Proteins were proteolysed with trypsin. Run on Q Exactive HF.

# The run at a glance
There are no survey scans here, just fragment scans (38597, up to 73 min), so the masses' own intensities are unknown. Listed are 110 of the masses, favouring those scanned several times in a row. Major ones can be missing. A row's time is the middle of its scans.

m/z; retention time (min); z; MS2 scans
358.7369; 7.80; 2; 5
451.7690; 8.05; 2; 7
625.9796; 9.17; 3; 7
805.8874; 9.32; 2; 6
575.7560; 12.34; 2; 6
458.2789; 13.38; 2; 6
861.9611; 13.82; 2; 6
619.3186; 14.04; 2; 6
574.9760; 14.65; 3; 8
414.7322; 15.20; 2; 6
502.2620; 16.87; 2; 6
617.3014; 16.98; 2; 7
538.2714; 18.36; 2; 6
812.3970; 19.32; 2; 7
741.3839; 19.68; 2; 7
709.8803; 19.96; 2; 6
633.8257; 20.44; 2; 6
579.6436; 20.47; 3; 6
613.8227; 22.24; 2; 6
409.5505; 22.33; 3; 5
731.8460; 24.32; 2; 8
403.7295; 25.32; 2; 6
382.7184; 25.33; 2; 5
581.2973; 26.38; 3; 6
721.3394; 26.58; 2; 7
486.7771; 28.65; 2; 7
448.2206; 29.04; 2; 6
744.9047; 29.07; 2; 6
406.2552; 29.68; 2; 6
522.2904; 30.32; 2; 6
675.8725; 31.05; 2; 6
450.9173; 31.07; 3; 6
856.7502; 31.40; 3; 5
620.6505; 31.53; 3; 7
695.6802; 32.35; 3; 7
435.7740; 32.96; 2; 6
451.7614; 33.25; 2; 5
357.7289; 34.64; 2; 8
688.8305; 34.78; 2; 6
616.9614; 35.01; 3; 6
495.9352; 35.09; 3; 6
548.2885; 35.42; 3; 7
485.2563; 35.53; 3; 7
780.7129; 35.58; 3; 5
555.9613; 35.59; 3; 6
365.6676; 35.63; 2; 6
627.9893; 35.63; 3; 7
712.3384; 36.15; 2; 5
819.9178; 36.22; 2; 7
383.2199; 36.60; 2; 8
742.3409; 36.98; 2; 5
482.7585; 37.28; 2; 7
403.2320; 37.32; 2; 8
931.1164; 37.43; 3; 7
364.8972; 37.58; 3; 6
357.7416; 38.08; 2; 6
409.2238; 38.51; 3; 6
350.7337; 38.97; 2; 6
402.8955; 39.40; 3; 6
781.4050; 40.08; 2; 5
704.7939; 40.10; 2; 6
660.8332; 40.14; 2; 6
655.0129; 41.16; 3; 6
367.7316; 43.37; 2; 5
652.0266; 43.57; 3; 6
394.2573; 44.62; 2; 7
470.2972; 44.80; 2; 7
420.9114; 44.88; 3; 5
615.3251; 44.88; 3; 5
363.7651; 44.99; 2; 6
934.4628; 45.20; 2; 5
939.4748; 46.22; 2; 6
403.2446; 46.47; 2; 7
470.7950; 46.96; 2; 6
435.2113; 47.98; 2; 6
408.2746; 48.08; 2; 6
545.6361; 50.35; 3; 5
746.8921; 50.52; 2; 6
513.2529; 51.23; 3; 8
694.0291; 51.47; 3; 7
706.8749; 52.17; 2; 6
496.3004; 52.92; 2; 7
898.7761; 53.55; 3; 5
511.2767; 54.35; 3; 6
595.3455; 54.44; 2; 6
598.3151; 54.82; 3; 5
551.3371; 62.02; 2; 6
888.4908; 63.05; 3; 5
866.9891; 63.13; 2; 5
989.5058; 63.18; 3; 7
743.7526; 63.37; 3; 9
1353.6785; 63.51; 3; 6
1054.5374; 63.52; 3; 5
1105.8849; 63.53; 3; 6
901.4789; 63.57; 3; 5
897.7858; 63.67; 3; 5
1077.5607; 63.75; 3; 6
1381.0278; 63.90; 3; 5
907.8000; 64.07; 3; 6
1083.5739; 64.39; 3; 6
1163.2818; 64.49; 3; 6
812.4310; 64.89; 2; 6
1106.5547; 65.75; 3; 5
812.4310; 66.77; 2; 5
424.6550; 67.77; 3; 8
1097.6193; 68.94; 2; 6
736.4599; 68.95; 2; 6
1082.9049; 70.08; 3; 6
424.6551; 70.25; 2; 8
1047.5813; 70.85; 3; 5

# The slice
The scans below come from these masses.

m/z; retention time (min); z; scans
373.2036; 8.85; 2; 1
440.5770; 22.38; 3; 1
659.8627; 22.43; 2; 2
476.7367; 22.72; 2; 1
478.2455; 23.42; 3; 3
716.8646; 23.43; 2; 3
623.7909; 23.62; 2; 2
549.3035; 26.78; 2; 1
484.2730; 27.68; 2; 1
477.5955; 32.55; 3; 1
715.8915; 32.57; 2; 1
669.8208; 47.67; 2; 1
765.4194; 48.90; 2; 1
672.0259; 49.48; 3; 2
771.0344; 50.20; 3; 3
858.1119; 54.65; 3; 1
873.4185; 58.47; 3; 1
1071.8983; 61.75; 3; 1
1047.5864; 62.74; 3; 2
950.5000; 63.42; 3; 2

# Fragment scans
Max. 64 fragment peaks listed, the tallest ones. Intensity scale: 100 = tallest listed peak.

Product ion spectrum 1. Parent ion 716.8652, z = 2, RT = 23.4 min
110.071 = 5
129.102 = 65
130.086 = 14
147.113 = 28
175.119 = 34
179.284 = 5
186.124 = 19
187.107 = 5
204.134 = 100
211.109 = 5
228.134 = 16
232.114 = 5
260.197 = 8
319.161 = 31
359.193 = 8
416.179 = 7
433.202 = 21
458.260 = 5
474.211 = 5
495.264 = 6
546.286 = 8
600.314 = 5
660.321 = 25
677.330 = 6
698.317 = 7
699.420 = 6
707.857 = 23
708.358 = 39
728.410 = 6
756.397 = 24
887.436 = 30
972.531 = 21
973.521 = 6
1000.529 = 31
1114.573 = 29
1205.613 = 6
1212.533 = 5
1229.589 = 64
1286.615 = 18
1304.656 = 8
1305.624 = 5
Top candidate: INTDRGVMLNDGK - high
Explained peaks:
110.071 = 5 ?
129.102 = 65 y1-H2O
130.086 = 14 y1-NH3
147.113 = 28 y1
175.119 = 34 ?
179.284 = 5 ?
186.124 = 19 y2-H2O
187.107 = 5 y2-NH3
204.134 = 100 y2
211.109 = 5 b2-NH3
228.134 = 16 b2
232.114 = 5 ?
260.197 = 8 ?
319.161 = 31 y3
359.193 = 8 ?
416.179 = 7 y4-NH3
433.202 = 21 y4
458.260 = 5 ?
474.211 = 5 ?
495.264 = 6 y9 2+
546.286 = 8 y5
600.314 = 5 b5
660.321 = 25 y12 2+
677.330 = 6 y6
698.317 = 7 ?
699.420 = 6 ?
707.857 = 23 prec-H2O 2+
708.358 = 39 prec-NH3 2+
728.410 = 6 ?
756.397 = 24 b7
887.436 = 30 b8
972.531 = 21 a9
973.521 = 6 ?
1000.529 = 31 b9
1114.573 = 29 b10
1205.613 = 6 y11
1212.533 = 5 ?
1229.589 = 64 b11
1286.615 = 18 b12
1304.656 = 8 ?
1305.624 = 5 ?

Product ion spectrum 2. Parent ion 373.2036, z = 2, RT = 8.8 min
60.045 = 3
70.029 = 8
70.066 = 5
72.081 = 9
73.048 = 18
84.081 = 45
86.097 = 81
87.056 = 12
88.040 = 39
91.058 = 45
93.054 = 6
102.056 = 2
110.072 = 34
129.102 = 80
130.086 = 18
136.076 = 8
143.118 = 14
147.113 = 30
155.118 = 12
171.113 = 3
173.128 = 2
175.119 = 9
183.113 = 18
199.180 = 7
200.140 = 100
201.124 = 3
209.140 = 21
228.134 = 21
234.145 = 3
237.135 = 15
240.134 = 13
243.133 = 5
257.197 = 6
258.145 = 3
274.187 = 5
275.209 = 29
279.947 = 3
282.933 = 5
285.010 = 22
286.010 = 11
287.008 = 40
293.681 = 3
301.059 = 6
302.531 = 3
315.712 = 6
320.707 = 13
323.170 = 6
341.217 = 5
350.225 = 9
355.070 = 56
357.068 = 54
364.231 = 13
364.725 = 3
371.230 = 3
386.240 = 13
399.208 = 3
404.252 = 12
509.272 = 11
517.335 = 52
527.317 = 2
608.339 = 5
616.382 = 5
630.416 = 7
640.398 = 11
Top candidate: HVFGASK - fairly high
Explained peaks:
60.045 = 3 imm(S)
70.029 = 8 ?
70.066 = 5 ?
72.081 = 9 imm(V)
73.048 = 18 ?
84.081 = 45 imm(K-NH3)
86.097 = 81 ?
87.056 = 12 ?
88.040 = 39 ?
91.058 = 45 ?
93.054 = 6 ?
102.056 = 2 ?
110.072 = 34 imm(H)
129.102 = 80 y1-H2O
130.086 = 18 y1-NH3
136.076 = 8 ?
143.118 = 14 ?
147.113 = 30 y1
155.118 = 12 ?
171.113 = 3 ?
173.128 = 2 ?
175.119 = 9 ?
183.113 = 18 ?
199.180 = 7 ?
200.140 = 100 ?
201.124 = 3 ?
209.140 = 21 a2
228.134 = 21 ?
234.145 = 3 y2
237.135 = 15 b2
240.134 = 13 ?
243.133 = 5 ?
257.197 = 6 ?
258.145 = 3 ?
274.187 = 5 ?
275.209 = 29 ?
279.947 = 3 ?
282.933 = 5 ?
285.010 = 22 ?
286.010 = 11 ?
287.008 = 40 ?
293.681 = 3 ?
301.059 = 6 ?
302.531 = 3 ?
315.712 = 6 ?
320.707 = 13 ?
323.170 = 6 ?
341.217 = 5 ?
350.225 = 9 ?
355.070 = 56 ?
357.068 = 54 ?
364.231 = 13 ?
364.725 = 3 ?
371.230 = 3 ?
386.240 = 13 ?
399.208 = 3 ?
404.252 = 12 ?
509.272 = 11 y5
517.335 = 52 ?
527.317 = 2 ?
608.339 = 5 y6
616.382 = 5 ?
630.416 = 7 ?
640.398 = 11 ?

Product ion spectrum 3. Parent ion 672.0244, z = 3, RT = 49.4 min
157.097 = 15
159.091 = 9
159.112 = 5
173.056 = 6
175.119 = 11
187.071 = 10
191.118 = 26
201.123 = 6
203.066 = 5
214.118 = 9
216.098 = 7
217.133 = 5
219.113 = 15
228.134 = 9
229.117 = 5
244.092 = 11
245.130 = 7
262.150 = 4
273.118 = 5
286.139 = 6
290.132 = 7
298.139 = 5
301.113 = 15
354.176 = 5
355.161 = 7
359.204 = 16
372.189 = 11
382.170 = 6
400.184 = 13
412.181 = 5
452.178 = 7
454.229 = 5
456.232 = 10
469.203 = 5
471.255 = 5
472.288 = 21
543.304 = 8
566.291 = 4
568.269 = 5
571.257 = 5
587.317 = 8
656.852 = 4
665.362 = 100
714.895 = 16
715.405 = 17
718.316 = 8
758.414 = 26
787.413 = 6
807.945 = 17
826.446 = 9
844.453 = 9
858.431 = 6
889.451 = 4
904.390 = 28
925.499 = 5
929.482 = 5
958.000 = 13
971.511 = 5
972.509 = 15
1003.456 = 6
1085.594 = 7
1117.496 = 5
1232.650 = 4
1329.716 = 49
Top candidate: VGGGEVSVPFLQEKDIPSR - high
Explained peaks:
157.097 = 15 b2
159.091 = 9 ?
159.112 = 5 ?
173.056 = 6 ?
175.119 = 11 y1
187.071 = 10 internal-GE
191.118 = 26 ?
201.123 = 6 internal-EV-CO
203.066 = 5 ?
214.118 = 9 b3
216.098 = 7 ?
217.133 = 5 internal-PF-CO
219.113 = 15 ?
228.134 = 9 y4-NH3 2+
229.117 = 5 internal-EV
244.092 = 11 internal-GGE
245.130 = 7 internal-PF
262.150 = 4 y2
273.118 = 5 ?
286.139 = 6 internal-GEV
290.132 = 7 ?
298.139 = 5 ?
301.113 = 15 internal-GGGE
354.176 = 5 ?
355.161 = 7 ?
359.204 = 16 y3
372.189 = 11 a5
382.170 = 6 b5-H2O
400.184 = 13 b5
412.181 = 5 ?
452.178 = 7 ?
454.229 = 5 ?
456.232 = 10 ?
469.203 = 5 ?
471.255 = 5 ?
472.288 = 21 y4
543.304 = 8 y9 2+
566.291 = 4 ?
568.269 = 5 b7-H2O
571.257 = 5 ?
587.317 = 8 y5
656.852 = 4 y11-NH3 2+
665.362 = 100 y11 2+
714.895 = 16 y12 2+
715.405 = 17 y6
718.316 = 8 ?
758.414 = 26 y13 2+
787.413 = 6 ?
807.945 = 17 y14 2+
826.446 = 9 y7-H2O
844.453 = 9 y7
858.431 = 6 ?
889.451 = 4 ?
904.390 = 28 ?
925.499 = 5 ?
929.482 = 5 ?
958.000 = 13 y18 2+
971.511 = 5 ?
972.509 = 15 y8
1003.456 = 6 ?
1085.594 = 7 y9
1117.496 = 5 ?
1232.650 = 4 ?
1329.716 = 49 y11

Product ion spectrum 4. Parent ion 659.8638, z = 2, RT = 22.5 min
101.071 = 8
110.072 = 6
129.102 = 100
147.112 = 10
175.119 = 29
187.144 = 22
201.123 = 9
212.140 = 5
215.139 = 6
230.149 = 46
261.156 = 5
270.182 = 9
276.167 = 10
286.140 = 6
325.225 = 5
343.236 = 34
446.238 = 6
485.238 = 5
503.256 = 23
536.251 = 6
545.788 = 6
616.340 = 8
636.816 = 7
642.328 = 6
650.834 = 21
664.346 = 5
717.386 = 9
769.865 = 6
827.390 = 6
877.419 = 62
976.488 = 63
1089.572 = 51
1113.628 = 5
Top candidate: TKIVC(+57.02)TLGPSSR - high
Explained peaks:
101.071 = 8 ?
110.072 = 6 ?
129.102 = 100 ?
147.112 = 10 ?
175.119 = 29 y1
187.144 = 22 internal-TL-CO
201.123 = 9 ?
212.140 = 5 b2-H2O
215.139 = 6 internal-TL
230.149 = 46 b2
261.156 = 5 ?
270.182 = 9 ?
276.167 = 10 ?
286.140 = 6 ?
325.225 = 5 b3-H2O
343.236 = 34 b3
446.238 = 6 y4
485.238 = 5 ?
503.256 = 23 y5
536.251 = 6 ?
545.788 = 6 ?
616.340 = 8 y6
636.816 = 7 ?
642.328 = 6 ?
650.834 = 21 ?
664.346 = 5 ?
717.386 = 9 y7
769.865 = 6 ?
827.390 = 6 ?
877.419 = 62 y8
976.488 = 63 y9
1089.572 = 51 y10
1113.628 = 5 ?

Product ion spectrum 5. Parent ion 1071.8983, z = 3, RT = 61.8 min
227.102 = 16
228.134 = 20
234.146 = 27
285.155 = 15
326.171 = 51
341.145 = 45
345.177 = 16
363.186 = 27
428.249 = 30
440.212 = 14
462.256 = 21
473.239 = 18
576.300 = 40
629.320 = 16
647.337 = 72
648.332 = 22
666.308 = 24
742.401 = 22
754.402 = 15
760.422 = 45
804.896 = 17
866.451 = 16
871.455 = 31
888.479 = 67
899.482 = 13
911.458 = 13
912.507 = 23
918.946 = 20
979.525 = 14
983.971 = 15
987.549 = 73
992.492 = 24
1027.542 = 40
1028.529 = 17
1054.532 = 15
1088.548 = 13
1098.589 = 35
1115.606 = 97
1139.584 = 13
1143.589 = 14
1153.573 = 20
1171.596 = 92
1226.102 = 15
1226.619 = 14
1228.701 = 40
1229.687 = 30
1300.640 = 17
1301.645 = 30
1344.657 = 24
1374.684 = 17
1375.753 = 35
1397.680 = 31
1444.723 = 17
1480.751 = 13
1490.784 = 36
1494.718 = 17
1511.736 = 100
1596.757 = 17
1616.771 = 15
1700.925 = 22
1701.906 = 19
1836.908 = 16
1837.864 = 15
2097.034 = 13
Top candidate: IAEERILLDGSPESPVEFIQVQIANVESK with an M+3 precursor - fairly high
Explained peaks:
227.102 = 16 ?
228.134 = 20 ?
234.146 = 27 y2
285.155 = 15 internal-ANV
326.171 = 51 internal-PVE
341.145 = 45 ?
345.177 = 16 y3-H2O
363.186 = 27 y3
428.249 = 30 ?
440.212 = 14 ?
462.256 = 21 y4
473.239 = 18 internal-PVEF
576.300 = 40 y5
629.320 = 16 y6-H2O
647.337 = 72 y6
648.332 = 22 ?
666.308 = 24 ?
742.401 = 22 ?
754.402 = 15 ?
760.422 = 45 y7
804.896 = 17 ?
866.451 = 16 ?
871.455 = 31 y8-NH3
888.479 = 67 y8
899.482 = 13 ?
911.458 = 13 ?
912.507 = 23 ?
918.946 = 20 ?
979.525 = 14 ?
983.971 = 15 ?
987.549 = 73 y9
992.492 = 24 ?
1027.542 = 40 ?
1028.529 = 17 ?
1054.532 = 15 ?
1088.548 = 13 ?
1098.589 = 35 y10-NH3
1115.606 = 97 y10
1139.584 = 13 ?
1143.589 = 14 ?
1153.573 = 20 ?
1171.596 = 92 ?
1226.102 = 15 ?
1226.619 = 14 ?
1228.701 = 40 y11
1229.687 = 30 ?
1300.640 = 17 ?
1301.645 = 30 ?
1344.657 = 24 ?
1374.684 = 17 ?
1375.753 = 35 y12
1397.680 = 31 ?
1444.723 = 17 ?
1480.751 = 13 ?
1490.784 = 36 ?
1494.718 = 17 ?
1511.736 = 100 ?
1596.757 = 17 ?
1616.771 = 15 ?
1700.925 = 22 y15
1701.906 = 19 ?
1836.908 = 16 ?
1837.864 = 15 ?
2097.034 = 13 ?

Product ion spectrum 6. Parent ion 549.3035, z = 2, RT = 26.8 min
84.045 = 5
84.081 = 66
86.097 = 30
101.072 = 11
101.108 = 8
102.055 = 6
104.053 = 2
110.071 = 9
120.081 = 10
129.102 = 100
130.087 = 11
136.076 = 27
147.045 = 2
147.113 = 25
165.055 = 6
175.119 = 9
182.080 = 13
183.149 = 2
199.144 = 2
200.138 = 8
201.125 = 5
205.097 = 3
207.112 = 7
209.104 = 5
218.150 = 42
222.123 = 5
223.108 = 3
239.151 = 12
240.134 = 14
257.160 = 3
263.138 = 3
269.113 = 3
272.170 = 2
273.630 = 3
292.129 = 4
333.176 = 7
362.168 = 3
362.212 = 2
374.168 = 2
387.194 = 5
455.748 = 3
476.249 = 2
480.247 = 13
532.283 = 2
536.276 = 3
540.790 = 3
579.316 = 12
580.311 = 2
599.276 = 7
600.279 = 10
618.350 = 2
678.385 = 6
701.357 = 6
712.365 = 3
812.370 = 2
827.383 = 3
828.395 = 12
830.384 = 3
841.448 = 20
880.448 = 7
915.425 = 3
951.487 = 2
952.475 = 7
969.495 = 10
Top candidate: KQYVVFDAK - high
Explained peaks:
84.045 = 5 imm(Q-NH3)
84.081 = 66 imm(K-NH3)
86.097 = 30 ?
101.072 = 11 imm(Q)
101.108 = 8 a1
102.055 = 6 ?
104.053 = 2 ?
110.071 = 9 ?
120.081 = 10 imm(F)
129.102 = 100 y1-H2O
130.087 = 11 y1-NH3
136.076 = 27 imm(Y)
147.045 = 2 ?
147.113 = 25 y1
165.055 = 6 ?
175.119 = 9 ?
182.080 = 13 ?
183.149 = 2 ?
199.144 = 2 ?
200.138 = 8 y2-H2O
201.125 = 5 y2-NH3
205.097 = 3 ?
207.112 = 7 ?
209.104 = 5 ?
218.150 = 42 y2
222.123 = 5 ?
223.108 = 3 ?
239.151 = 12 b2-H2O
240.134 = 14 b2-NH3
257.160 = 3 b2
263.138 = 3 ?
269.113 = 3 ?
272.170 = 2 ?
273.630 = 3 ?
292.129 = 4 ?
333.176 = 7 y3
362.168 = 3 internal-VFD
362.212 = 2 ?
374.168 = 2 ?
387.194 = 5 ?
455.748 = 3 ?
476.249 = 2 b8 2+
480.247 = 13 y4
532.283 = 2 ?
536.276 = 3 ?
540.790 = 3 prec-NH3 2+
579.316 = 12 y5
580.311 = 2 ?
599.276 = 7 ?
600.279 = 10 ?
618.350 = 2 b5
678.385 = 6 y6
701.357 = 6 ?
712.365 = 3 ?
812.370 = 2 ?
827.383 = 3 ?
828.395 = 12 ?
830.384 = 3 ?
841.448 = 20 y7
880.448 = 7 b7
915.425 = 3 ?
951.487 = 2 b8
952.475 = 7 y8-NH3
969.495 = 10 y8

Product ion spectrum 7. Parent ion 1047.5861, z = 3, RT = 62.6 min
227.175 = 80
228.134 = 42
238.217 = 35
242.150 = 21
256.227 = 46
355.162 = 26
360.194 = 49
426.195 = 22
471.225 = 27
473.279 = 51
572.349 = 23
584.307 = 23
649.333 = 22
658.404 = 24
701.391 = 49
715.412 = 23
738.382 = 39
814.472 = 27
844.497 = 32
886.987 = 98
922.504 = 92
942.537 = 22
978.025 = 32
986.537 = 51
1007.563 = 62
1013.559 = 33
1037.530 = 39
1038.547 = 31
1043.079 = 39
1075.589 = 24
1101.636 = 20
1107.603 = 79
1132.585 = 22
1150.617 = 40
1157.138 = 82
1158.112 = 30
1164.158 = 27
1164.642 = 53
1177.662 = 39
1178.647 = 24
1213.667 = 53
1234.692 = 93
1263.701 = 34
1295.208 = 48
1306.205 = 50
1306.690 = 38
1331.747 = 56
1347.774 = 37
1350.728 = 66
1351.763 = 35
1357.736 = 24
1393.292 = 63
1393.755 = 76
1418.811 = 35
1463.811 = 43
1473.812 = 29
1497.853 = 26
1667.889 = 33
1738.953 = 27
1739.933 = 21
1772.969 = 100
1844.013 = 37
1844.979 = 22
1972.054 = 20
Top candidate: LLEPVYLVEIQAPEQALGGIYSVLNQKR - high
Explained peaks:
227.175 = 80 b2
228.134 = 42 internal-LN
238.217 = 35 ?
242.150 = 21 internal-IQ
256.227 = 46 ?
355.162 = 26 internal-PEQ
360.194 = 49 internal-PVY
426.195 = 22 ?
471.225 = 27 ?
473.279 = 51 internal-PVYL
572.349 = 23 internal-PVYLV
584.307 = 23 ?
649.333 = 22 ?
658.404 = 24 y5
701.391 = 49 y13-NH3 2+
715.412 = 23 b6
738.382 = 39 ?
814.472 = 27 ?
844.497 = 32 y7
886.987 = 98 y16 2+
922.504 = 92 y17 2+
942.537 = 22 ?
978.025 = 32 y18-NH3 2+
986.537 = 51 y18 2+
1007.563 = 62 y8
1013.559 = 33 ?
1037.530 = 39 ?
1038.547 = 31 ?
1043.079 = 39 y19 2+
1075.589 = 24 ?
1101.636 = 20 ?
1107.603 = 79 y20 2+
1132.585 = 22 ?
1150.617 = 40 ?
1157.138 = 82 y21 2+
1158.112 = 30 ?
1164.158 = 27 ?
1164.642 = 53 ?
1177.662 = 39 y10
1178.647 = 24 ?
1213.667 = 53 y22 2+
1234.692 = 93 y11
1263.701 = 34 ?
1295.208 = 48 y23 2+
1306.205 = 50 ?
1306.690 = 38 ?
1331.747 = 56 ?
1347.774 = 37 y12
1350.728 = 66 ?
1351.763 = 35 b12-NH3
1357.736 = 24 ?
1393.292 = 63 ?
1393.755 = 76 ?
1418.811 = 35 y13
1463.811 = 43 ?
1473.812 = 29 ?
1497.853 = 26 ?
1667.889 = 33 ?
1738.953 = 27 ?
1739.933 = 21 ?
1772.969 = 100 y16
1844.013 = 37 y17
1844.979 = 22 ?
1972.054 = 20 y18

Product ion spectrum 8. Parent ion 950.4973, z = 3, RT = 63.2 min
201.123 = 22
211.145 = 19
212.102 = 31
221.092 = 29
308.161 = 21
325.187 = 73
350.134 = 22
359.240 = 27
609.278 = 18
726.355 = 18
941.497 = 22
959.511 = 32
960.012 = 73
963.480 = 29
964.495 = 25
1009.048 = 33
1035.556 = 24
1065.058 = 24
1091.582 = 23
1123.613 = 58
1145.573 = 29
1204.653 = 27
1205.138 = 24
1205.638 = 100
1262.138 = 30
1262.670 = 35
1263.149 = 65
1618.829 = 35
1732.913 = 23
Top candidate: NPLNYTQVSVIADDILKNVEFDALR with an M+2 precursor - low / NPLN(+0.98)YTQVSVIADDILKNVEFDALR with an M+1 precursor - very low
The extra dalton could be deamidation or an isotope peak.
Explained peaks (first sequence):
201.123 = 22 ?
211.145 = 19 internal-PL
212.102 = 31 b2
221.092 = 29 ?
308.161 = 21 b3-NH3
325.187 = 73 b3
350.134 = 22 ?
359.240 = 27 y3
609.278 = 18 ?
726.355 = 18 ?
941.497 = 22 ?
959.511 = 32 y17 2+
960.012 = 73 y17 2+ iso1
963.480 = 29 y8
964.495 = 25 ?
1009.048 = 33 y18 2+
1035.556 = 24 ?
1065.058 = 24 ?
1091.582 = 23 y9
1123.613 = 58 y20 2+
1145.573 = 29 ?
1204.653 = 27 y10
1205.138 = 24 y21 2+
1205.638 = 100 y21 2+ iso1
1262.138 = 30 y22 2+
1262.670 = 35 ?
1263.149 = 65 ?
1618.829 = 35 y14
1732.913 = 23 ?

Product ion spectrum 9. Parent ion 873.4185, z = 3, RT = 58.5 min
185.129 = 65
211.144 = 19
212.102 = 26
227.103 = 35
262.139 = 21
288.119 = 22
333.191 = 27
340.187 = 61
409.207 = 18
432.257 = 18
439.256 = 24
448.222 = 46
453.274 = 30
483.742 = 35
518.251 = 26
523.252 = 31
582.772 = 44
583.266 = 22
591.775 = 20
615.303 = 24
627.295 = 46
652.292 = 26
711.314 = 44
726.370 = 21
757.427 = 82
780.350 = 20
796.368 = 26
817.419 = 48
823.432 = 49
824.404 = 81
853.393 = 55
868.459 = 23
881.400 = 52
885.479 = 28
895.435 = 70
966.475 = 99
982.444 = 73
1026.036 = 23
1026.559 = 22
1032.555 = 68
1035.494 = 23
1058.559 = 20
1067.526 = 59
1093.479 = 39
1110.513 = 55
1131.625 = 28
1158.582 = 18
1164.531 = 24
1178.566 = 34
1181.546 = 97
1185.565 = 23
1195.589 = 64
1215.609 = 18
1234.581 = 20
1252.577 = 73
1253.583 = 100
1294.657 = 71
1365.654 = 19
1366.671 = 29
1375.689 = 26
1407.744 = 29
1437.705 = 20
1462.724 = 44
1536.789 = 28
Top candidate: VHDDMLLAASEALAAQVTEEHFAK with a sodium ion in place of a proton (+21.982 Da); the site is not settled - low
Explained peaks:
185.129 = 65 internal-LA
211.144 = 19 ?
212.102 = 26 ?
227.103 = 35 ?
262.139 = 21 ?
288.119 = 22 internal-ASE
333.191 = 27 ?
340.187 = 61 ?
409.207 = 18 ?
432.257 = 18 ?
439.256 = 24 ?
448.222 = 46 b8 2+
453.274 = 30 ?
483.742 = 35 b9 2+
518.251 = 26 b10-H2O 2+
523.252 = 31 ?
582.772 = 44 b11-H2O 2+
583.266 = 22 ?
591.775 = 20 b11 2+
615.303 = 24 ?
627.295 = 46 b12 2+
652.292 = 26 ?
711.314 = 44 b6
726.370 = 21 ?
757.427 = 82 ?
780.350 = 20 ?
796.368 = 26 ?
817.419 = 48 ?
823.432 = 49 ?
824.404 = 81 b7
853.393 = 55 ?
868.459 = 23 ?
881.400 = 52 ?
885.479 = 28 ?
895.435 = 70 b8
966.475 = 99 b9
982.444 = 73 y8
1026.036 = 23 ?
1026.559 = 22 ?
1032.555 = 68 ?
1035.494 = 23 b10-H2O
1058.559 = 20 ?
1067.526 = 59 y20-H2O 2+
1093.479 = 39 y9-NH3
1110.513 = 55 y9
1131.625 = 28 ?
1158.582 = 18 ?
1164.531 = 24 b11-H2O
1178.566 = 34 ?
1181.546 = 97 y10
1185.565 = 23 ?
1195.589 = 64 ?
1215.609 = 18 ?
1234.581 = 20 y11-H2O
1252.577 = 73 y11
1253.583 = 100 b12
1294.657 = 71 ?
1365.654 = 19 y12
1366.671 = 29 b13
1375.689 = 26 ?
1407.744 = 29 ?
1437.705 = 20 b14
1462.724 = 44 ?
1536.789 = 28 ?

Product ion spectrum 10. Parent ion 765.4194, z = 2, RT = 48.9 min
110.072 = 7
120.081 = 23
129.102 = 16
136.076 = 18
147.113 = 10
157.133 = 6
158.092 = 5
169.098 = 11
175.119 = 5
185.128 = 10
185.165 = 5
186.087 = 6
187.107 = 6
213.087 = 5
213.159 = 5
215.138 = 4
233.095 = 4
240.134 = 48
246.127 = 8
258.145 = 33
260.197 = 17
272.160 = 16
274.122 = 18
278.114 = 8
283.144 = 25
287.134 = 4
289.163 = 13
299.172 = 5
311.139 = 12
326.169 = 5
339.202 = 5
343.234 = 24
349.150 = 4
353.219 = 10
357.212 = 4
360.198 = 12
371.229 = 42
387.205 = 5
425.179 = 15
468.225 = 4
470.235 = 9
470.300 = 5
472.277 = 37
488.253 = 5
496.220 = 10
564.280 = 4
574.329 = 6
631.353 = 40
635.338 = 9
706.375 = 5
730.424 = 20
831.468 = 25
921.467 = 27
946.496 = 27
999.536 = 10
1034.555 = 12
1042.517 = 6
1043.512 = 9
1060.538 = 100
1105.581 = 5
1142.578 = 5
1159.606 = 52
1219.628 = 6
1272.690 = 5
Top candidate: VSALVNDTVGTLAGGR - high
Explained peaks:
110.072 = 7 ?
120.081 = 23 ?
129.102 = 16 ?
136.076 = 18 ?
147.113 = 10 ?
157.133 = 6 internal-AL-CO
158.092 = 5 y1-NH3
169.098 = 11 b2-H2O
175.119 = 5 y1
185.128 = 10 internal-AL
185.165 = 5 internal-LV-CO
186.087 = 6 internal-AGG
187.107 = 6 b2
213.087 = 5 ?
213.159 = 5 internal-LV
215.138 = 4 internal-TL
233.095 = 4 ?
240.134 = 48 b3-H2O
246.127 = 8 ?
258.145 = 33 b3
260.197 = 17 ?
272.160 = 16 internal-SAL
274.122 = 18 ?
278.114 = 8 ?
283.144 = 25 ?
287.134 = 4 ?
289.163 = 13 y3
299.172 = 5 internal-LAGG
311.139 = 12 ?
326.169 = 5 ?
339.202 = 5 ?
343.234 = 24 a4
349.150 = 4 ?
353.219 = 10 b4-H2O
357.212 = 4 ?
360.198 = 12 y4
371.229 = 42 b4
387.205 = 5 ?
425.179 = 15 ?
468.225 = 4 ?
470.235 = 9 ?
470.300 = 5 b5
472.277 = 37 ?
488.253 = 5 ?
496.220 = 10 ?
564.280 = 4 ?
574.329 = 6 y6
631.353 = 40 y7
635.338 = 9 ?
706.375 = 5 ?
730.424 = 20 y8
831.468 = 25 y9
921.467 = 27 ?
946.496 = 27 y10
999.536 = 10 ?
1034.555 = 12 ?
1042.517 = 6 ?
1043.512 = 9 y11-NH3
1060.538 = 100 y11
1105.581 = 5 ?
1142.578 = 5 y12-NH3
1159.606 = 52 y12
1219.628 = 6 ?
1272.690 = 5 y13

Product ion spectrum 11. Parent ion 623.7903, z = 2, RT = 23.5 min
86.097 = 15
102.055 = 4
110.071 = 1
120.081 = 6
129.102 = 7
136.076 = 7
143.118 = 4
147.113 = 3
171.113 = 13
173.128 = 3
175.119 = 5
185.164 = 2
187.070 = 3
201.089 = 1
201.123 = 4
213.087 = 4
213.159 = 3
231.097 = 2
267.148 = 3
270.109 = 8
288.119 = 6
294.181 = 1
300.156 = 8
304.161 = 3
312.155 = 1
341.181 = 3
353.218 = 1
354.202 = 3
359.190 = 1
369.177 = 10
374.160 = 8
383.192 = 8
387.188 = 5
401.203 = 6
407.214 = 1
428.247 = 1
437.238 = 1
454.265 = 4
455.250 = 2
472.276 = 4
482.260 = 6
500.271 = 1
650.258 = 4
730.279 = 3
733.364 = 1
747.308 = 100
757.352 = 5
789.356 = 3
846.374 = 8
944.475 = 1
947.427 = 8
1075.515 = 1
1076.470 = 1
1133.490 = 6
Top candidate: IGETVPGC(+57.02)EER - high
Explained peaks:
86.097 = 15 imm(L/I)
102.055 = 4 imm(E)
110.071 = 1 ?
120.081 = 6 ?
129.102 = 7 ?
136.076 = 7 ?
143.118 = 4 a2
147.113 = 3 ?
171.113 = 13 b2
173.128 = 3 internal-TV-CO
175.119 = 5 y1
185.164 = 2 ?
187.070 = 3 internal-GE
201.089 = 1 ?
201.123 = 4 internal-TV
213.087 = 4 internal-ET-H2O
213.159 = 3 ?
231.097 = 2 internal-ET
267.148 = 3 ?
270.109 = 8 internal-GET-H2O
288.119 = 6 internal-GET
294.181 = 1 ?
300.156 = 8 b3
304.161 = 3 y2
312.155 = 1 ?
341.181 = 3 ?
353.218 = 1 ?
354.202 = 3 ?
359.190 = 1 ?
369.177 = 10 ?
374.160 = 8 y6 2+
383.192 = 8 b4-H2O
387.188 = 5 internal-GETV
401.203 = 6 b4
407.214 = 1 ?
428.247 = 1 ?
437.238 = 1 ?
454.265 = 4 ?
455.250 = 2 ?
472.276 = 4 a5
482.260 = 6 b5-H2O
500.271 = 1 b5
650.258 = 4 y5
730.279 = 3 y6-NH3
733.364 = 1 ?
747.308 = 100 y6
757.352 = 5 ?
789.356 = 3 ?
846.374 = 8 y7
944.475 = 1 ?
947.427 = 8 y8
1075.515 = 1 ?
1076.470 = 1 y9
1133.490 = 6 y10

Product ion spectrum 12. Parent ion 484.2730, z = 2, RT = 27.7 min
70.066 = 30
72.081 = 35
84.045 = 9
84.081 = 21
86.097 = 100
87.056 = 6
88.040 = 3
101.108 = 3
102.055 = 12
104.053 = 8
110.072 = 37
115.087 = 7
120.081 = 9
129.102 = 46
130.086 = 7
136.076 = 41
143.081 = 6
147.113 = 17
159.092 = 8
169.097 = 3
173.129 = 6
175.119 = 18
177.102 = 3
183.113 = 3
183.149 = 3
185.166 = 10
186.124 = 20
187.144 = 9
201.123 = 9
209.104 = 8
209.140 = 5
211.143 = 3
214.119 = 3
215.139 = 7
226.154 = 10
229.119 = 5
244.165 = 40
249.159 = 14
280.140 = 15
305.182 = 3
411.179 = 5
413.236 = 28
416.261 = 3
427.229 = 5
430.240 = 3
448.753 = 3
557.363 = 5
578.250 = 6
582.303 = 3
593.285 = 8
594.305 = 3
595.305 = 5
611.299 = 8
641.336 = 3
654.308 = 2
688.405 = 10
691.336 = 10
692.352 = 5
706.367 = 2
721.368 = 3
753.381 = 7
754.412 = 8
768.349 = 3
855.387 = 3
Top candidate: AAHMLSLPK - high
Explained peaks:
70.066 = 30 imm(P)
72.081 = 35 ?
84.045 = 9 ?
84.081 = 21 imm(K-NH3)
86.097 = 100 imm(L/I)
87.056 = 6 ?
88.040 = 3 ?
101.108 = 3 imm(K)
102.055 = 12 ?
104.053 = 8 imm(M)
110.072 = 37 imm(H)
115.087 = 7 a2
120.081 = 9 ?
129.102 = 46 y1-H2O
130.086 = 7 y1-NH3
136.076 = 41 ?
143.081 = 6 b2
147.113 = 17 y1
159.092 = 8 ?
169.097 = 3 ?
173.129 = 6 internal-LS-CO
175.119 = 18 ?
177.102 = 3 ?
183.113 = 3 internal-LS-H2O
183.149 = 3 internal-LP-CO
185.166 = 10 ?
186.124 = 20 ?
187.144 = 9 ?
201.123 = 9 internal-LS
209.104 = 8 internal-AH
209.140 = 5 ?
211.143 = 3 internal-LP
214.119 = 3 ?
215.139 = 7 ?
226.154 = 10 y2-H2O
229.119 = 5 ?
244.165 = 40 y2
249.159 = 14 ?
280.140 = 15 b3
305.182 = 3 ?
411.179 = 5 b4
413.236 = 28 y7 2+
416.261 = 3 ?
427.229 = 5 ?
430.240 = 3 ?
448.753 = 3 y8 2+
557.363 = 5 y5
578.250 = 6 ?
582.303 = 3 ?
593.285 = 8 b6-H2O
594.305 = 3 ?
595.305 = 5 ?
611.299 = 8 b6
641.336 = 3 ?
654.308 = 2 ?
688.405 = 10 y6
691.336 = 10 ?
692.352 = 5 ?
706.367 = 2 b7-H2O
721.368 = 3 ?
753.381 = 7 ?
754.412 = 8 ?
768.349 = 3 ?
855.387 = 3 ?

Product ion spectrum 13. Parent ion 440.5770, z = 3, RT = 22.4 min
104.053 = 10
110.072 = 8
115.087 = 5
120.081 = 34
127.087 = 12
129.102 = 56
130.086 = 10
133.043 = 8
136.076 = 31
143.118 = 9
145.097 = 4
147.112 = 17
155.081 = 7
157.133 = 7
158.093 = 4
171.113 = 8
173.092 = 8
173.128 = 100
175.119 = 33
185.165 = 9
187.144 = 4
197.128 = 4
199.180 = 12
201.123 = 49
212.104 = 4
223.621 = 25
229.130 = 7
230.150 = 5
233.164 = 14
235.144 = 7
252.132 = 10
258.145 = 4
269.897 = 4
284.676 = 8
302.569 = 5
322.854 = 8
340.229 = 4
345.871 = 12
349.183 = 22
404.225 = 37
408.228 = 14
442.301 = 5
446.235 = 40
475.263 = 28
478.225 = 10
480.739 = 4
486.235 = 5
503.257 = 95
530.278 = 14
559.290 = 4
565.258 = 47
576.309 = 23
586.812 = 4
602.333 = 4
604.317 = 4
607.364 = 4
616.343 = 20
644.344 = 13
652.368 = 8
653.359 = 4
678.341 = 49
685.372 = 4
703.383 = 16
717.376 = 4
Top candidate: TKIVC(+57.02)TLGPSSR with an M+1 precursor - high
Explained peaks:
104.053 = 10 ?
110.072 = 8 ?
115.087 = 5 ?
120.081 = 34 ?
127.087 = 12 ?
129.102 = 56 ?
130.086 = 10 ?
133.043 = 8 imm(C(cam))
136.076 = 31 ?
143.118 = 9 ?
145.097 = 4 ?
147.112 = 17 ?
155.081 = 7 ?
157.133 = 7 ?
158.093 = 4 y1-NH3
171.113 = 8 ?
173.092 = 8 ?
173.128 = 100 ?
175.119 = 33 y1
185.165 = 9 ?
187.144 = 4 ?
197.128 = 4 ?
199.180 = 12 ?
201.123 = 49 ?
212.104 = 4 ?
223.621 = 25 y4 2+
229.130 = 7 ?
230.150 = 5 b2
233.164 = 14 ?
235.144 = 7 ?
252.132 = 10 y5 2+
258.145 = 4 ?
269.897 = 4 ?
284.676 = 8 ?
302.569 = 5 ?
322.854 = 8 ?
340.229 = 4 ?
345.871 = 12 ?
349.183 = 22 y3
404.225 = 37 ?
408.228 = 14 ?
442.301 = 5 b4
446.235 = 40 y4
475.263 = 28 ?
478.225 = 10 ?
480.739 = 4 ?
486.235 = 5 y5-NH3
503.257 = 95 y5
530.278 = 14 ?
559.290 = 4 ?
565.258 = 47 ?
576.309 = 23 ?
586.812 = 4 ?
602.333 = 4 b5
604.317 = 4 ?
607.364 = 4 ?
616.343 = 20 y6
644.344 = 13 ?
652.368 = 8 ?
653.359 = 4 ?
678.341 = 49 ?
685.372 = 4 b6-H2O
703.383 = 16 b6
717.376 = 4 ?

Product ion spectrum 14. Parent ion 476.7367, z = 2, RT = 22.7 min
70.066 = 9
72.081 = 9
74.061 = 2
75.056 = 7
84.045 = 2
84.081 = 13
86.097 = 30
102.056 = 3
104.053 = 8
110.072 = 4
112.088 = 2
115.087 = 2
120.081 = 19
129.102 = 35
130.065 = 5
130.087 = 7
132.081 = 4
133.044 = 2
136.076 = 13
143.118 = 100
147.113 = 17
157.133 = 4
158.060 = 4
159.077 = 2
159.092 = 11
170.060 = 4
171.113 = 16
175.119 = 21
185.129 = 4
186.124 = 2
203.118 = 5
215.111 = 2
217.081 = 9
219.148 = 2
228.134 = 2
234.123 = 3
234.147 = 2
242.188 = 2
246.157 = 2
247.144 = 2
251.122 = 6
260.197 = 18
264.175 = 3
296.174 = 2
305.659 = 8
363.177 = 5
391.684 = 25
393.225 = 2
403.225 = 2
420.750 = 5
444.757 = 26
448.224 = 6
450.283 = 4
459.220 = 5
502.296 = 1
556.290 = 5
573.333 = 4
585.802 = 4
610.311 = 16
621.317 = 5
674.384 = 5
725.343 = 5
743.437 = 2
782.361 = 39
Top candidate: GIGDC(+57.02)FKR - high
Explained peaks:
70.066 = 9 ?
72.081 = 9 ?
74.061 = 2 ?
75.056 = 7 ?
84.045 = 2 ?
84.081 = 13 imm(K-NH3)
86.097 = 30 imm(L/I)
102.056 = 3 ?
104.053 = 8 ?
110.072 = 4 ?
112.088 = 2 imm(R-NH3)
115.087 = 2 ?
120.081 = 19 imm(F)
129.102 = 35 ?
130.065 = 5 ?
130.087 = 7 ?
132.081 = 4 ?
133.044 = 2 imm(C(cam))
136.076 = 13 ?
143.118 = 100 a2
147.113 = 17 ?
157.133 = 4 ?
158.060 = 4 ?
159.077 = 2 ?
159.092 = 11 ?
170.060 = 4 ?
171.113 = 16 b2
175.119 = 21 y1
185.129 = 4 ?
186.124 = 2 ?
203.118 = 5 ?
215.111 = 2 ?
217.081 = 9 ?
219.148 = 2 ?
228.134 = 2 b3
234.123 = 3 ?
234.147 = 2 ?
242.188 = 2 ?
246.157 = 2 ?
247.144 = 2 ?
251.122 = 6 ?
260.197 = 18 ?
264.175 = 3 ?
296.174 = 2 ?
305.659 = 8 y4 2+
363.177 = 5 y5 2+
391.684 = 25 y6 2+
393.225 = 2 ?
403.225 = 2 ?
420.750 = 5 ?
444.757 = 26 ?
448.224 = 6 y7 2+
450.283 = 4 y3
459.220 = 5 ?
502.296 = 1 ?
556.290 = 5 ?
573.333 = 4 ?
585.802 = 4 ?
610.311 = 16 y4
621.317 = 5 ?
674.384 = 5 ?
725.343 = 5 y5
743.437 = 2 ?
782.361 = 39 y6

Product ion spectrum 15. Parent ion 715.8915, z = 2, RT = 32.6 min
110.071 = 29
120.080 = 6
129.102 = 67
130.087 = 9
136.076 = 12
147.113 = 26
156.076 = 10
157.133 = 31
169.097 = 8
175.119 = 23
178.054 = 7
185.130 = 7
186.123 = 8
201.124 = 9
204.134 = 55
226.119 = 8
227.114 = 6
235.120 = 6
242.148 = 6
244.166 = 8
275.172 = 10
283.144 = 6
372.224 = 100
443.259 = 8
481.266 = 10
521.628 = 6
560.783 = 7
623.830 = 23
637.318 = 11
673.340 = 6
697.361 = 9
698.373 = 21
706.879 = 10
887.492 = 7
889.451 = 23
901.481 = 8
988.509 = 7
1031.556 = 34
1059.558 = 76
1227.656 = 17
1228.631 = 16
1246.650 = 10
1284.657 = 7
Top candidate: AIGIDRFGASAPAGK - high
Explained peaks:
110.071 = 29 ?
120.080 = 6 imm(F)
129.102 = 67 y1-H2O
130.087 = 9 y1-NH3
136.076 = 12 ?
147.113 = 26 y1
156.076 = 10 ?
157.133 = 31 a2
169.097 = 8 internal-AP
175.119 = 23 ?
178.054 = 7 ?
185.130 = 7 b2
186.123 = 8 y2-H2O
201.124 = 9 ?
204.134 = 55 y2
226.119 = 8 internal-PAG
227.114 = 6 ?
235.120 = 6 ?
242.148 = 6 b3
244.166 = 8 ?
275.172 = 10 y3
283.144 = 6 ?
372.224 = 100 y4
443.259 = 8 y5
481.266 = 10 y10 2+
521.628 = 6 ?
560.783 = 7 ?
623.830 = 23 y13 2+
637.318 = 11 ?
673.340 = 6 ?
697.361 = 9 ?
698.373 = 21 ?
706.879 = 10 prec-H2O 2+
887.492 = 7 ?
889.451 = 23 ?
901.481 = 8 b9
988.509 = 7 b10
1031.556 = 34 a11
1059.558 = 76 b11
1227.656 = 17 b13
1228.631 = 16 y13-H2O
1246.650 = 10 y13
1284.657 = 7 b14

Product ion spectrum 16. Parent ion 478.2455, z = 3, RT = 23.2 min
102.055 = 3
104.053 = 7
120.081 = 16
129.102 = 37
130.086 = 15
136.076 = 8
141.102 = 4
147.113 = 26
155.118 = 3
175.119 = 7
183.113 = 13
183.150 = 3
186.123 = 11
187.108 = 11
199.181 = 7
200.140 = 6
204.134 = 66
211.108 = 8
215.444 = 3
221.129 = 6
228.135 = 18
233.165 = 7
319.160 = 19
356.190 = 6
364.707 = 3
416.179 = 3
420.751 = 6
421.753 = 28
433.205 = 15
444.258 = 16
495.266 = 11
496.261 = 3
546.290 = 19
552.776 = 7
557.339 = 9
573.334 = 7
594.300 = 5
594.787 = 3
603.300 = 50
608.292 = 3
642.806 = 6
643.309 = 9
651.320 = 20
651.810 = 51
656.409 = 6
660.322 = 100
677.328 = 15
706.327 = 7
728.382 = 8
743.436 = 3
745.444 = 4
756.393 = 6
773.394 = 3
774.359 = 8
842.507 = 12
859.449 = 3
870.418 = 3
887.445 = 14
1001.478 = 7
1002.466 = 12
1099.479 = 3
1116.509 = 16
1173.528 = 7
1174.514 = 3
The same neutral mass as scan 1, at another charge and at about the same time. Recurring here: that scan's y1, y2, y3, y4, y5, y6, y9 2+ and y12 2+.
Top candidate: INTDRGVMLNDGK - high
Explained peaks:
102.055 = 3 ?
104.053 = 7 imm(M)
120.081 = 16 ?
129.102 = 37 y1-H2O
130.086 = 15 y1-NH3
136.076 = 8 ?
141.102 = 4 ?
147.113 = 26 y1
155.118 = 3 ?
175.119 = 7 ?
183.113 = 13 ?
183.150 = 3 ?
186.123 = 11 y2-H2O
187.108 = 11 y2-NH3
199.181 = 7 ?
200.140 = 6 a2
204.134 = 66 y2
211.108 = 8 b2-NH3
215.444 = 3 ?
221.129 = 6 ?
228.135 = 18 b2
233.165 = 7 ?
319.160 = 19 y3
356.190 = 6 ?
364.707 = 3 ?
416.179 = 3 y4-NH3
420.751 = 6 ?
421.753 = 28 ?
433.205 = 15 y4
444.258 = 16 ?
495.266 = 11 y9 2+
496.261 = 3 ?
546.290 = 19 y5
552.776 = 7 y10 2+
557.339 = 9 ?
573.334 = 7 ?
594.300 = 5 y11-H2O 2+
594.787 = 3 y11-NH3 2+
603.300 = 50 y11 2+
608.292 = 3 ?
642.806 = 6 ?
643.309 = 9 ?
651.320 = 20 y12-H2O 2+
651.810 = 51 y12-NH3 2+
656.409 = 6 ?
660.322 = 100 y12 2+
677.328 = 15 y6
706.327 = 7 ?
728.382 = 8 ?
743.436 = 3 ?
745.444 = 4 ?
756.393 = 6 b7
773.394 = 3 ?
774.359 = 8 ?
842.507 = 12 ?
859.449 = 3 a8
870.418 = 3 b8-NH3
887.445 = 14 b8
1001.478 = 7 ?
1002.466 = 12 ?
1099.479 = 3 ?
1116.509 = 16 ?
1173.528 = 7 ?
1174.514 = 3 ?

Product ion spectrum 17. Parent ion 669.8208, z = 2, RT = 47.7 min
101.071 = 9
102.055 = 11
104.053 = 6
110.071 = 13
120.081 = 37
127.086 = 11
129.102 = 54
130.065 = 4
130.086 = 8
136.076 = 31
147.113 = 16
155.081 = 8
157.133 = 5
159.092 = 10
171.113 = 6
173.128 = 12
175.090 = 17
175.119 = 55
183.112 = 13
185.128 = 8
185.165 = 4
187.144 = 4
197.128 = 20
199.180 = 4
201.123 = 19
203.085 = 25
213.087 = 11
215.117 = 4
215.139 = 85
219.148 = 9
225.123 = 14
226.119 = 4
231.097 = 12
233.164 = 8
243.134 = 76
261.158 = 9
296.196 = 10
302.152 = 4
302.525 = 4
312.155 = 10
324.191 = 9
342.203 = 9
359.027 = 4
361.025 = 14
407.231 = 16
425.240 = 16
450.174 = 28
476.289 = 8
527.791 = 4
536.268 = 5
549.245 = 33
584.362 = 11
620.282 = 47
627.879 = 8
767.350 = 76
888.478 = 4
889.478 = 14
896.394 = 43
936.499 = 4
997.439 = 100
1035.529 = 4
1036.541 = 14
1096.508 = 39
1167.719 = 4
Top candidate: ELVTEFAVC(+57.02)DR - high
Explained peaks:
101.071 = 9 ?
102.055 = 11 a1
104.053 = 6 ?
110.071 = 13 ?
120.081 = 37 imm(F)
127.086 = 11 ?
129.102 = 54 ?
130.065 = 4 ?
130.086 = 8 ?
136.076 = 31 ?
147.113 = 16 ?
155.081 = 8 ?
157.133 = 5 ?
159.092 = 10 ?
171.113 = 6 internal-AV
173.128 = 12 internal-VT-CO
175.090 = 17 ?
175.119 = 55 y1
183.112 = 13 internal-VT-H2O
185.128 = 8 ?
185.165 = 4 ?
187.144 = 4 ?
197.128 = 20 ?
199.180 = 4 ?
201.123 = 19 internal-VT
203.085 = 25 ?
213.087 = 11 internal-TE-H2O
215.117 = 4 ?
215.139 = 85 a2
219.148 = 9 ?
225.123 = 14 b2-H2O
226.119 = 4 ?
231.097 = 12 internal-TE
233.164 = 8 ?
243.134 = 76 b2
261.158 = 9 ?
296.196 = 10 ?
302.152 = 4 ?
302.525 = 4 ?
312.155 = 10 ?
324.191 = 9 b3-H2O
342.203 = 9 b3
359.027 = 4 ?
361.025 = 14 ?
407.231 = 16 ?
425.240 = 16 b4-H2O
450.174 = 28 y3
476.289 = 8 ?
527.791 = 4 ?
536.268 = 5 ?
549.245 = 33 y4
584.362 = 11 ?
620.282 = 47 y5
627.879 = 8 ?
767.350 = 76 y6
888.478 = 4 ?
889.478 = 14 ?
896.394 = 43 y7
936.499 = 4 ?
997.439 = 100 y8
1035.529 = 4 ?
1036.541 = 14 ?
1096.508 = 39 y9
1167.719 = 4 ?

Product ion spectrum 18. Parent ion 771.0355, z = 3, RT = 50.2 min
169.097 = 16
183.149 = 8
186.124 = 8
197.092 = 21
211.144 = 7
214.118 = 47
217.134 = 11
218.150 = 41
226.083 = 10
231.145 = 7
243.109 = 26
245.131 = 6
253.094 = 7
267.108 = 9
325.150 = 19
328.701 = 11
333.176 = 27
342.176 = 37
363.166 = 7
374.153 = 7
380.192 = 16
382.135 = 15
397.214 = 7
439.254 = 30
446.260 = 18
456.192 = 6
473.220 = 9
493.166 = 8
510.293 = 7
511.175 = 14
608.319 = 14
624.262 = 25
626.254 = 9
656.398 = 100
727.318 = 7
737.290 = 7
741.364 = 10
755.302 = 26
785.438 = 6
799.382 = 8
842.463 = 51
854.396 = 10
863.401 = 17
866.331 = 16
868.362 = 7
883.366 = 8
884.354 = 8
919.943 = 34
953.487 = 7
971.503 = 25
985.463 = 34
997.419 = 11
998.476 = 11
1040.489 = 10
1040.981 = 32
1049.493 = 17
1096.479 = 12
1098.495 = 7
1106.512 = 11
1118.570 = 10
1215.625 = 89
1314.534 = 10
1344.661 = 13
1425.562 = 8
Top candidate: VNQMIEDFEPFEGESLLDAK - fairly high
Explained peaks:
169.097 = 16 ?
183.149 = 8 ?
186.124 = 8 a2
197.092 = 21 b2-NH3
211.144 = 7 ?
214.118 = 47 b2
217.134 = 11 ?
218.150 = 41 y2
226.083 = 10 ?
231.145 = 7 ?
243.109 = 26 ?
245.131 = 6 ?
253.094 = 7 ?
267.108 = 9 ?
325.150 = 19 b3-NH3
328.701 = 11 ?
333.176 = 27 y3
342.176 = 37 b3
363.166 = 7 ?
374.153 = 7 internal-NQM
380.192 = 16 ?
382.135 = 15 ?
397.214 = 7 ?
439.254 = 30 ?
446.260 = 18 y4
456.192 = 6 b4-NH3
473.220 = 9 b4
493.166 = 8 ?
510.293 = 7 ?
511.175 = 14 ?
608.319 = 14 ?
624.262 = 25 ?
626.254 = 9 ?
656.398 = 100 ?
727.318 = 7 ?
737.290 = 7 ?
741.364 = 10 y13 2+
755.302 = 26 ?
785.438 = 6 ?
799.382 = 8 ?
842.463 = 51 ?
854.396 = 10 y15-H2O 2+
863.401 = 17 y15 2+
866.331 = 16 ?
868.362 = 7 ?
883.366 = 8 ?
884.354 = 8 ?
919.943 = 34 y16 2+
953.487 = 7 ?
971.503 = 25 ?
985.463 = 34 y17 2+
997.419 = 11 ?
998.476 = 11 ?
1040.489 = 10 y18-H2O 2+
1040.981 = 32 y18-NH3 2+
1049.493 = 17 y18 2+
1096.479 = 12 ?
1098.495 = 7 ?
1106.512 = 11 y19 2+
1118.570 = 10 ?
1215.625 = 89 ?
1314.534 = 10 ?
1344.661 = 13 ?
1425.562 = 8 ?

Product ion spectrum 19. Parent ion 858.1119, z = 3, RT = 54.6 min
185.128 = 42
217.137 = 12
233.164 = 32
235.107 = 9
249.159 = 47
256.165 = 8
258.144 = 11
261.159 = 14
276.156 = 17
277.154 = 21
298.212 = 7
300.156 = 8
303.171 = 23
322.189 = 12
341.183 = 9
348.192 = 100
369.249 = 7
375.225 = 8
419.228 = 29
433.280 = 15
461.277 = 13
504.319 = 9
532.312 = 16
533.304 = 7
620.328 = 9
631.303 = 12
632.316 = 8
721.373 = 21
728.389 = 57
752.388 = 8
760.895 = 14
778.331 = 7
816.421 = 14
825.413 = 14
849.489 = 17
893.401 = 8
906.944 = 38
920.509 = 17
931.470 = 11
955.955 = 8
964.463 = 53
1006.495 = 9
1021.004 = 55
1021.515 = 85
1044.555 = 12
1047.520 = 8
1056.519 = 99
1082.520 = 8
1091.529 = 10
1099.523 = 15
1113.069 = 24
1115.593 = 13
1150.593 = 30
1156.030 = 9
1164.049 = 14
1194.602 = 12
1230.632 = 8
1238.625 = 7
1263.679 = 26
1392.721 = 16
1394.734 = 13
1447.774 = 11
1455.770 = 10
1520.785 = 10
Top candidate: LAYIALDYEQELETAKTSSAVEK - fairly high
Explained peaks:
185.128 = 42 b2
217.137 = 12 ?
233.164 = 32 ?
235.107 = 9 internal-AY
249.159 = 47 internal-YI-CO
256.165 = 8 ?
258.144 = 11 y2-H2O
261.159 = 14 ?
276.156 = 17 y2
277.154 = 21 internal-YI
298.212 = 7 internal-IAL
300.156 = 8 internal-ALD
303.171 = 23 ?
322.189 = 12 ?
341.183 = 9 ?
348.192 = 100 b3
369.249 = 7 ?
375.225 = 8 y3
419.228 = 29 internal-AYIA
433.280 = 15 a4
461.277 = 13 b4
504.319 = 9 a5
532.312 = 16 b5
533.304 = 7 ?
620.328 = 9 y6
631.303 = 12 ?
632.316 = 8 ?
721.373 = 21 y7
728.389 = 57 ?
752.388 = 8 y14-NH3 2+
760.895 = 14 y14 2+
778.331 = 7 ?
816.421 = 14 y15-H2O 2+
825.413 = 14 y15 2+
849.489 = 17 ?
893.401 = 8 ?
906.944 = 38 y16 2+
920.509 = 17 y9
931.470 = 11 ?
955.955 = 8 y17-NH3 2+
964.463 = 53 y17 2+
1006.495 = 9 ?
1021.004 = 55 y18 2+
1021.515 = 85 y18 2+ iso1
1044.555 = 12 ?
1047.520 = 8 y19-H2O 2+
1056.519 = 99 y19 2+
1082.520 = 8 ?
1091.529 = 10 ?
1099.523 = 15 ?
1113.069 = 24 y20 2+
1115.593 = 13 ?
1150.593 = 30 y11
1156.030 = 9 ?
1164.049 = 14 ?
1194.602 = 12 y21 2+
1230.632 = 8 ?
1238.625 = 7 ?
1263.679 = 26 y12
1392.721 = 16 y13
1394.734 = 13 ?
1447.774 = 11 ?
1455.770 = 10 ?
1520.785 = 10 y14

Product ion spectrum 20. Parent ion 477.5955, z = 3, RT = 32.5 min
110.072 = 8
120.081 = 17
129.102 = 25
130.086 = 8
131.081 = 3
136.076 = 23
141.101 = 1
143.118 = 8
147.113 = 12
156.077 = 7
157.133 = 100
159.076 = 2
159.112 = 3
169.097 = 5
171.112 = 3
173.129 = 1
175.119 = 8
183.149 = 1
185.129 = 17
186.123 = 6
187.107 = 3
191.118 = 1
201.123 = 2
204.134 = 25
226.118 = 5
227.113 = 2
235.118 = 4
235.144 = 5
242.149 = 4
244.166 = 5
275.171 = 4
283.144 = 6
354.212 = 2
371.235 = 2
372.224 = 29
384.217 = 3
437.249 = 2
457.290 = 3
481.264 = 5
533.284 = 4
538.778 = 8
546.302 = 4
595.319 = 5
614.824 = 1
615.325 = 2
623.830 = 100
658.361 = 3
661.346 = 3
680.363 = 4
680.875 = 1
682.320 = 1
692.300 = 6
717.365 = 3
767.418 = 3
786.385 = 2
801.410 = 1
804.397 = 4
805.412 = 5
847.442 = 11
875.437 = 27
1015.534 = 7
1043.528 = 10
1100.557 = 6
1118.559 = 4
Same neutral mass as scan 15, in a different charge state and at about the same time. Shared peaks include that scan's b2, b3, y1, y2, y3, y4, y10 2+ and y13 2+.
Top candidate: AIGIDRFGASAPAGK - high
Explained peaks:
110.072 = 8 ?
120.081 = 17 imm(F)
129.102 = 25 y1-H2O
130.086 = 8 y1-NH3
131.081 = 3 internal-AS-CO
136.076 = 23 ?
141.101 = 1 internal-AP-CO
143.118 = 8 internal-IG-CO
147.113 = 12 y1
156.077 = 7 ?
157.133 = 100 a2
159.076 = 2 internal-AS
159.112 = 3 ?
169.097 = 5 internal-AP
171.112 = 3 internal-IG
173.129 = 1 ?
175.119 = 8 ?
183.149 = 1 ?
185.129 = 17 b2
186.123 = 6 y2-H2O
187.107 = 3 y2-NH3
191.118 = 1 ?
201.123 = 2 ?
204.134 = 25 y2
226.118 = 5 internal-PAG
227.113 = 2 ?
235.118 = 4 ?
235.144 = 5 ?
242.149 = 4 b3
244.166 = 5 ?
275.171 = 4 y3
283.144 = 6 ?
354.212 = 2 y4-H2O
371.235 = 2 ?
372.224 = 29 y4
384.217 = 3 ?
437.249 = 2 ?
457.290 = 3 ?
481.264 = 5 y10 2+
533.284 = 4 ?
538.778 = 8 y11 2+
546.302 = 4 ?
595.319 = 5 y12 2+
614.824 = 1 y13-H2O 2+
615.325 = 2 y13-H2O 2+ iso1
623.830 = 100 y13 2+
658.361 = 3 ?
661.346 = 3 ?
680.363 = 4 ?
680.875 = 1 ?
682.320 = 1 ?
692.300 = 6 ?
717.365 = 3 ?
767.418 = 3 ?
786.385 = 2 ?
801.410 = 1 ?
804.397 = 4 ?
805.412 = 5 y9
847.442 = 11 ?
875.437 = 27 ?
1015.534 = 7 ?
1043.528 = 10 ?
1100.557 = 6 ?
1118.559 = 4 ?

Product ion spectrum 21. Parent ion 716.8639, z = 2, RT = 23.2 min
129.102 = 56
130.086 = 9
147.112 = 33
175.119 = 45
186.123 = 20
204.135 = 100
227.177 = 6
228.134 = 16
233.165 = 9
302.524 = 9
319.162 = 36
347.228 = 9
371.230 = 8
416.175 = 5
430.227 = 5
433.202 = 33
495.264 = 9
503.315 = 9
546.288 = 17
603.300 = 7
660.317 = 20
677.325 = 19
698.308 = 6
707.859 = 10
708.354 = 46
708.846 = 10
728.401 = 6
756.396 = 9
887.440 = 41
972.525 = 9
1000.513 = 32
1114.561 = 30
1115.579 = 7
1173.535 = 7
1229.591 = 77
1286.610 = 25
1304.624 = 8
Same neutral mass as scan 16, in a different charge state and at about the same time. Shared peaks include scan 16's y2, y3, y4, y5, y6, y9 2+, y11 2+ and y12 2+.
Top candidate: INTDRGVMLNDGK - high
Explained peaks:
129.102 = 56 y1-H2O
130.086 = 9 y1-NH3
147.112 = 33 y1
175.119 = 45 ?
186.123 = 20 y2-H2O
204.135 = 100 y2
227.177 = 6 ?
228.134 = 16 b2
233.165 = 9 ?
302.524 = 9 ?
319.162 = 36 y3
347.228 = 9 ?
371.230 = 8 ?
416.175 = 5 y4-NH3
430.227 = 5 ?
433.202 = 33 y4
495.264 = 9 y9 2+
503.315 = 9 ?
546.288 = 17 y5
603.300 = 7 y11 2+
660.317 = 20 y12 2+
677.325 = 19 y6
698.308 = 6 ?
707.859 = 10 prec-H2O 2+
708.354 = 46 prec-NH3 2+
708.846 = 10 ?
728.401 = 6 a7
756.396 = 9 b7
887.440 = 41 b8
972.525 = 9 a9
1000.513 = 32 b9
1114.561 = 30 b10
1115.579 = 7 ?
1173.535 = 7 ?
1229.591 = 77 b11
1286.610 = 25 b12
1304.624 = 8 ?

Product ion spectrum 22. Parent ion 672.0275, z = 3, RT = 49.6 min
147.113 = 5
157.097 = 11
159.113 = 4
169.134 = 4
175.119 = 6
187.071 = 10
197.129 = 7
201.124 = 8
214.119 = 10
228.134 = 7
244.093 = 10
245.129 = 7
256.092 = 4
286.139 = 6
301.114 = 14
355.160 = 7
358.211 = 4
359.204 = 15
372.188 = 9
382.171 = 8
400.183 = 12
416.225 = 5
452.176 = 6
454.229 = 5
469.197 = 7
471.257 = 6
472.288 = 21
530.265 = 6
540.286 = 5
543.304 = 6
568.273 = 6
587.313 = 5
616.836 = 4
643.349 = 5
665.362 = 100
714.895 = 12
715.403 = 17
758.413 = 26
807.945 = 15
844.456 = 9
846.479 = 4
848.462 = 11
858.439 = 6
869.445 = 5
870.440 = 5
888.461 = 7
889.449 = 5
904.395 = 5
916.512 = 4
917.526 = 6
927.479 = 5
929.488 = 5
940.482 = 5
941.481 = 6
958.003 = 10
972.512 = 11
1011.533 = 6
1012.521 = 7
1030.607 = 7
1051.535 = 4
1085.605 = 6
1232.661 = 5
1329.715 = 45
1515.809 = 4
Same precursor as scan 3 and at about the same time. The peaks in common include that scan's y9, y9 2+, y11, y11 2+, y12 2+, y13 2+, y14 2+ and y18 2+.
Top candidate: VGGGEVSVPFLQEKDIPSR - high
Explained peaks:
147.113 = 5 ?
157.097 = 11 b2
159.113 = 4 ?
169.134 = 4 internal-VP-CO
175.119 = 6 y1
187.071 = 10 internal-GE
197.129 = 7 internal-VP
201.124 = 8 ?
214.119 = 10 b3
228.134 = 7 y4-NH3 2+
244.093 = 10 internal-GGE
245.129 = 7 internal-PF
256.092 = 4 ?
286.139 = 6 internal-GEV
301.114 = 14 internal-GGGE
355.160 = 7 ?
358.211 = 4 y6 2+
359.204 = 15 y3
372.188 = 9 a5
382.171 = 8 b5-H2O
400.183 = 12 b5
416.225 = 5 ?
452.176 = 6 ?
454.229 = 5 ?
469.197 = 7 ?
471.257 = 6 ?
472.288 = 21 y4
530.265 = 6 ?
540.286 = 5 ?
543.304 = 6 y9 2+
568.273 = 6 b7-H2O
587.313 = 5 y5
616.836 = 4 y10 2+
643.349 = 5 ?
665.362 = 100 y11 2+
714.895 = 12 y12 2+
715.403 = 17 y12 2+ iso1
758.413 = 26 y13 2+
807.945 = 15 y14 2+
844.456 = 9 y7
846.479 = 4 ?
848.462 = 11 ?
858.439 = 6 ?
869.445 = 5 ?
870.440 = 5 ?
888.461 = 7 ?
889.449 = 5 ?
904.395 = 5 ?
916.512 = 4 ?
917.526 = 6 ?
927.479 = 5 ?
929.488 = 5 ?
940.482 = 5 ?
941.481 = 6 ?
958.003 = 10 y18 2+
972.512 = 11 y8
1011.533 = 6 ?
1012.521 = 7 ?
1030.607 = 7 ?
1051.535 = 4 ?
1085.605 = 6 y9
1232.661 = 5 y10
1329.715 = 45 y11
1515.809 = 4 y13

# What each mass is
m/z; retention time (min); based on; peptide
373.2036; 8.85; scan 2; HVFGASK
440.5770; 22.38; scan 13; TKIVC(+57.02)TLGPSSR with an M+1 precursor
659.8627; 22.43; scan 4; TKIVC(+57.02)TLGPSSR
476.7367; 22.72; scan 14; GIGDC(+57.02)FKR
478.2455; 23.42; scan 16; INTDRGVMLNDGK
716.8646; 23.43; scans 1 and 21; INTDRGVMLNDGK
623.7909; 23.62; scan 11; IGETVPGC(+57.02)EER
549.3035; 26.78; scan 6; KQYVVFDAK
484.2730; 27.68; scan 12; AAHMLSLPK
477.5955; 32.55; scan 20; AIGIDRFGASAPAGK
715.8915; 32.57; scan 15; AIGIDRFGASAPAGK
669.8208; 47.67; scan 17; ELVTEFAVC(+57.02)DR
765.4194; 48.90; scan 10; VSALVNDTVGTLAGGR
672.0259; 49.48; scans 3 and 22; VGGGEVSVPFLQEKDIPSR
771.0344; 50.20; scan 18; VNQMIEDFEPFEGESLLDAK
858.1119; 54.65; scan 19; LAYIALDYEQELETAKTSSAVEK
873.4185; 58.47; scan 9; VHDDMLLAASEALAAQVTEEHFAK plus a sodium ion in place of a proton (+21.982 Da), site not determined (only a guess)
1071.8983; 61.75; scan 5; IAEERILLDGSPESPVEFIQVQIANVESK with an M+3 precursor
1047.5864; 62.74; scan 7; LLEPVYLVEIQAPEQALGGIYSVLNQKR
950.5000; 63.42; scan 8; NPLNYTQVSVIADDILKNVEFDALR with an M+2 precursor (uncertain)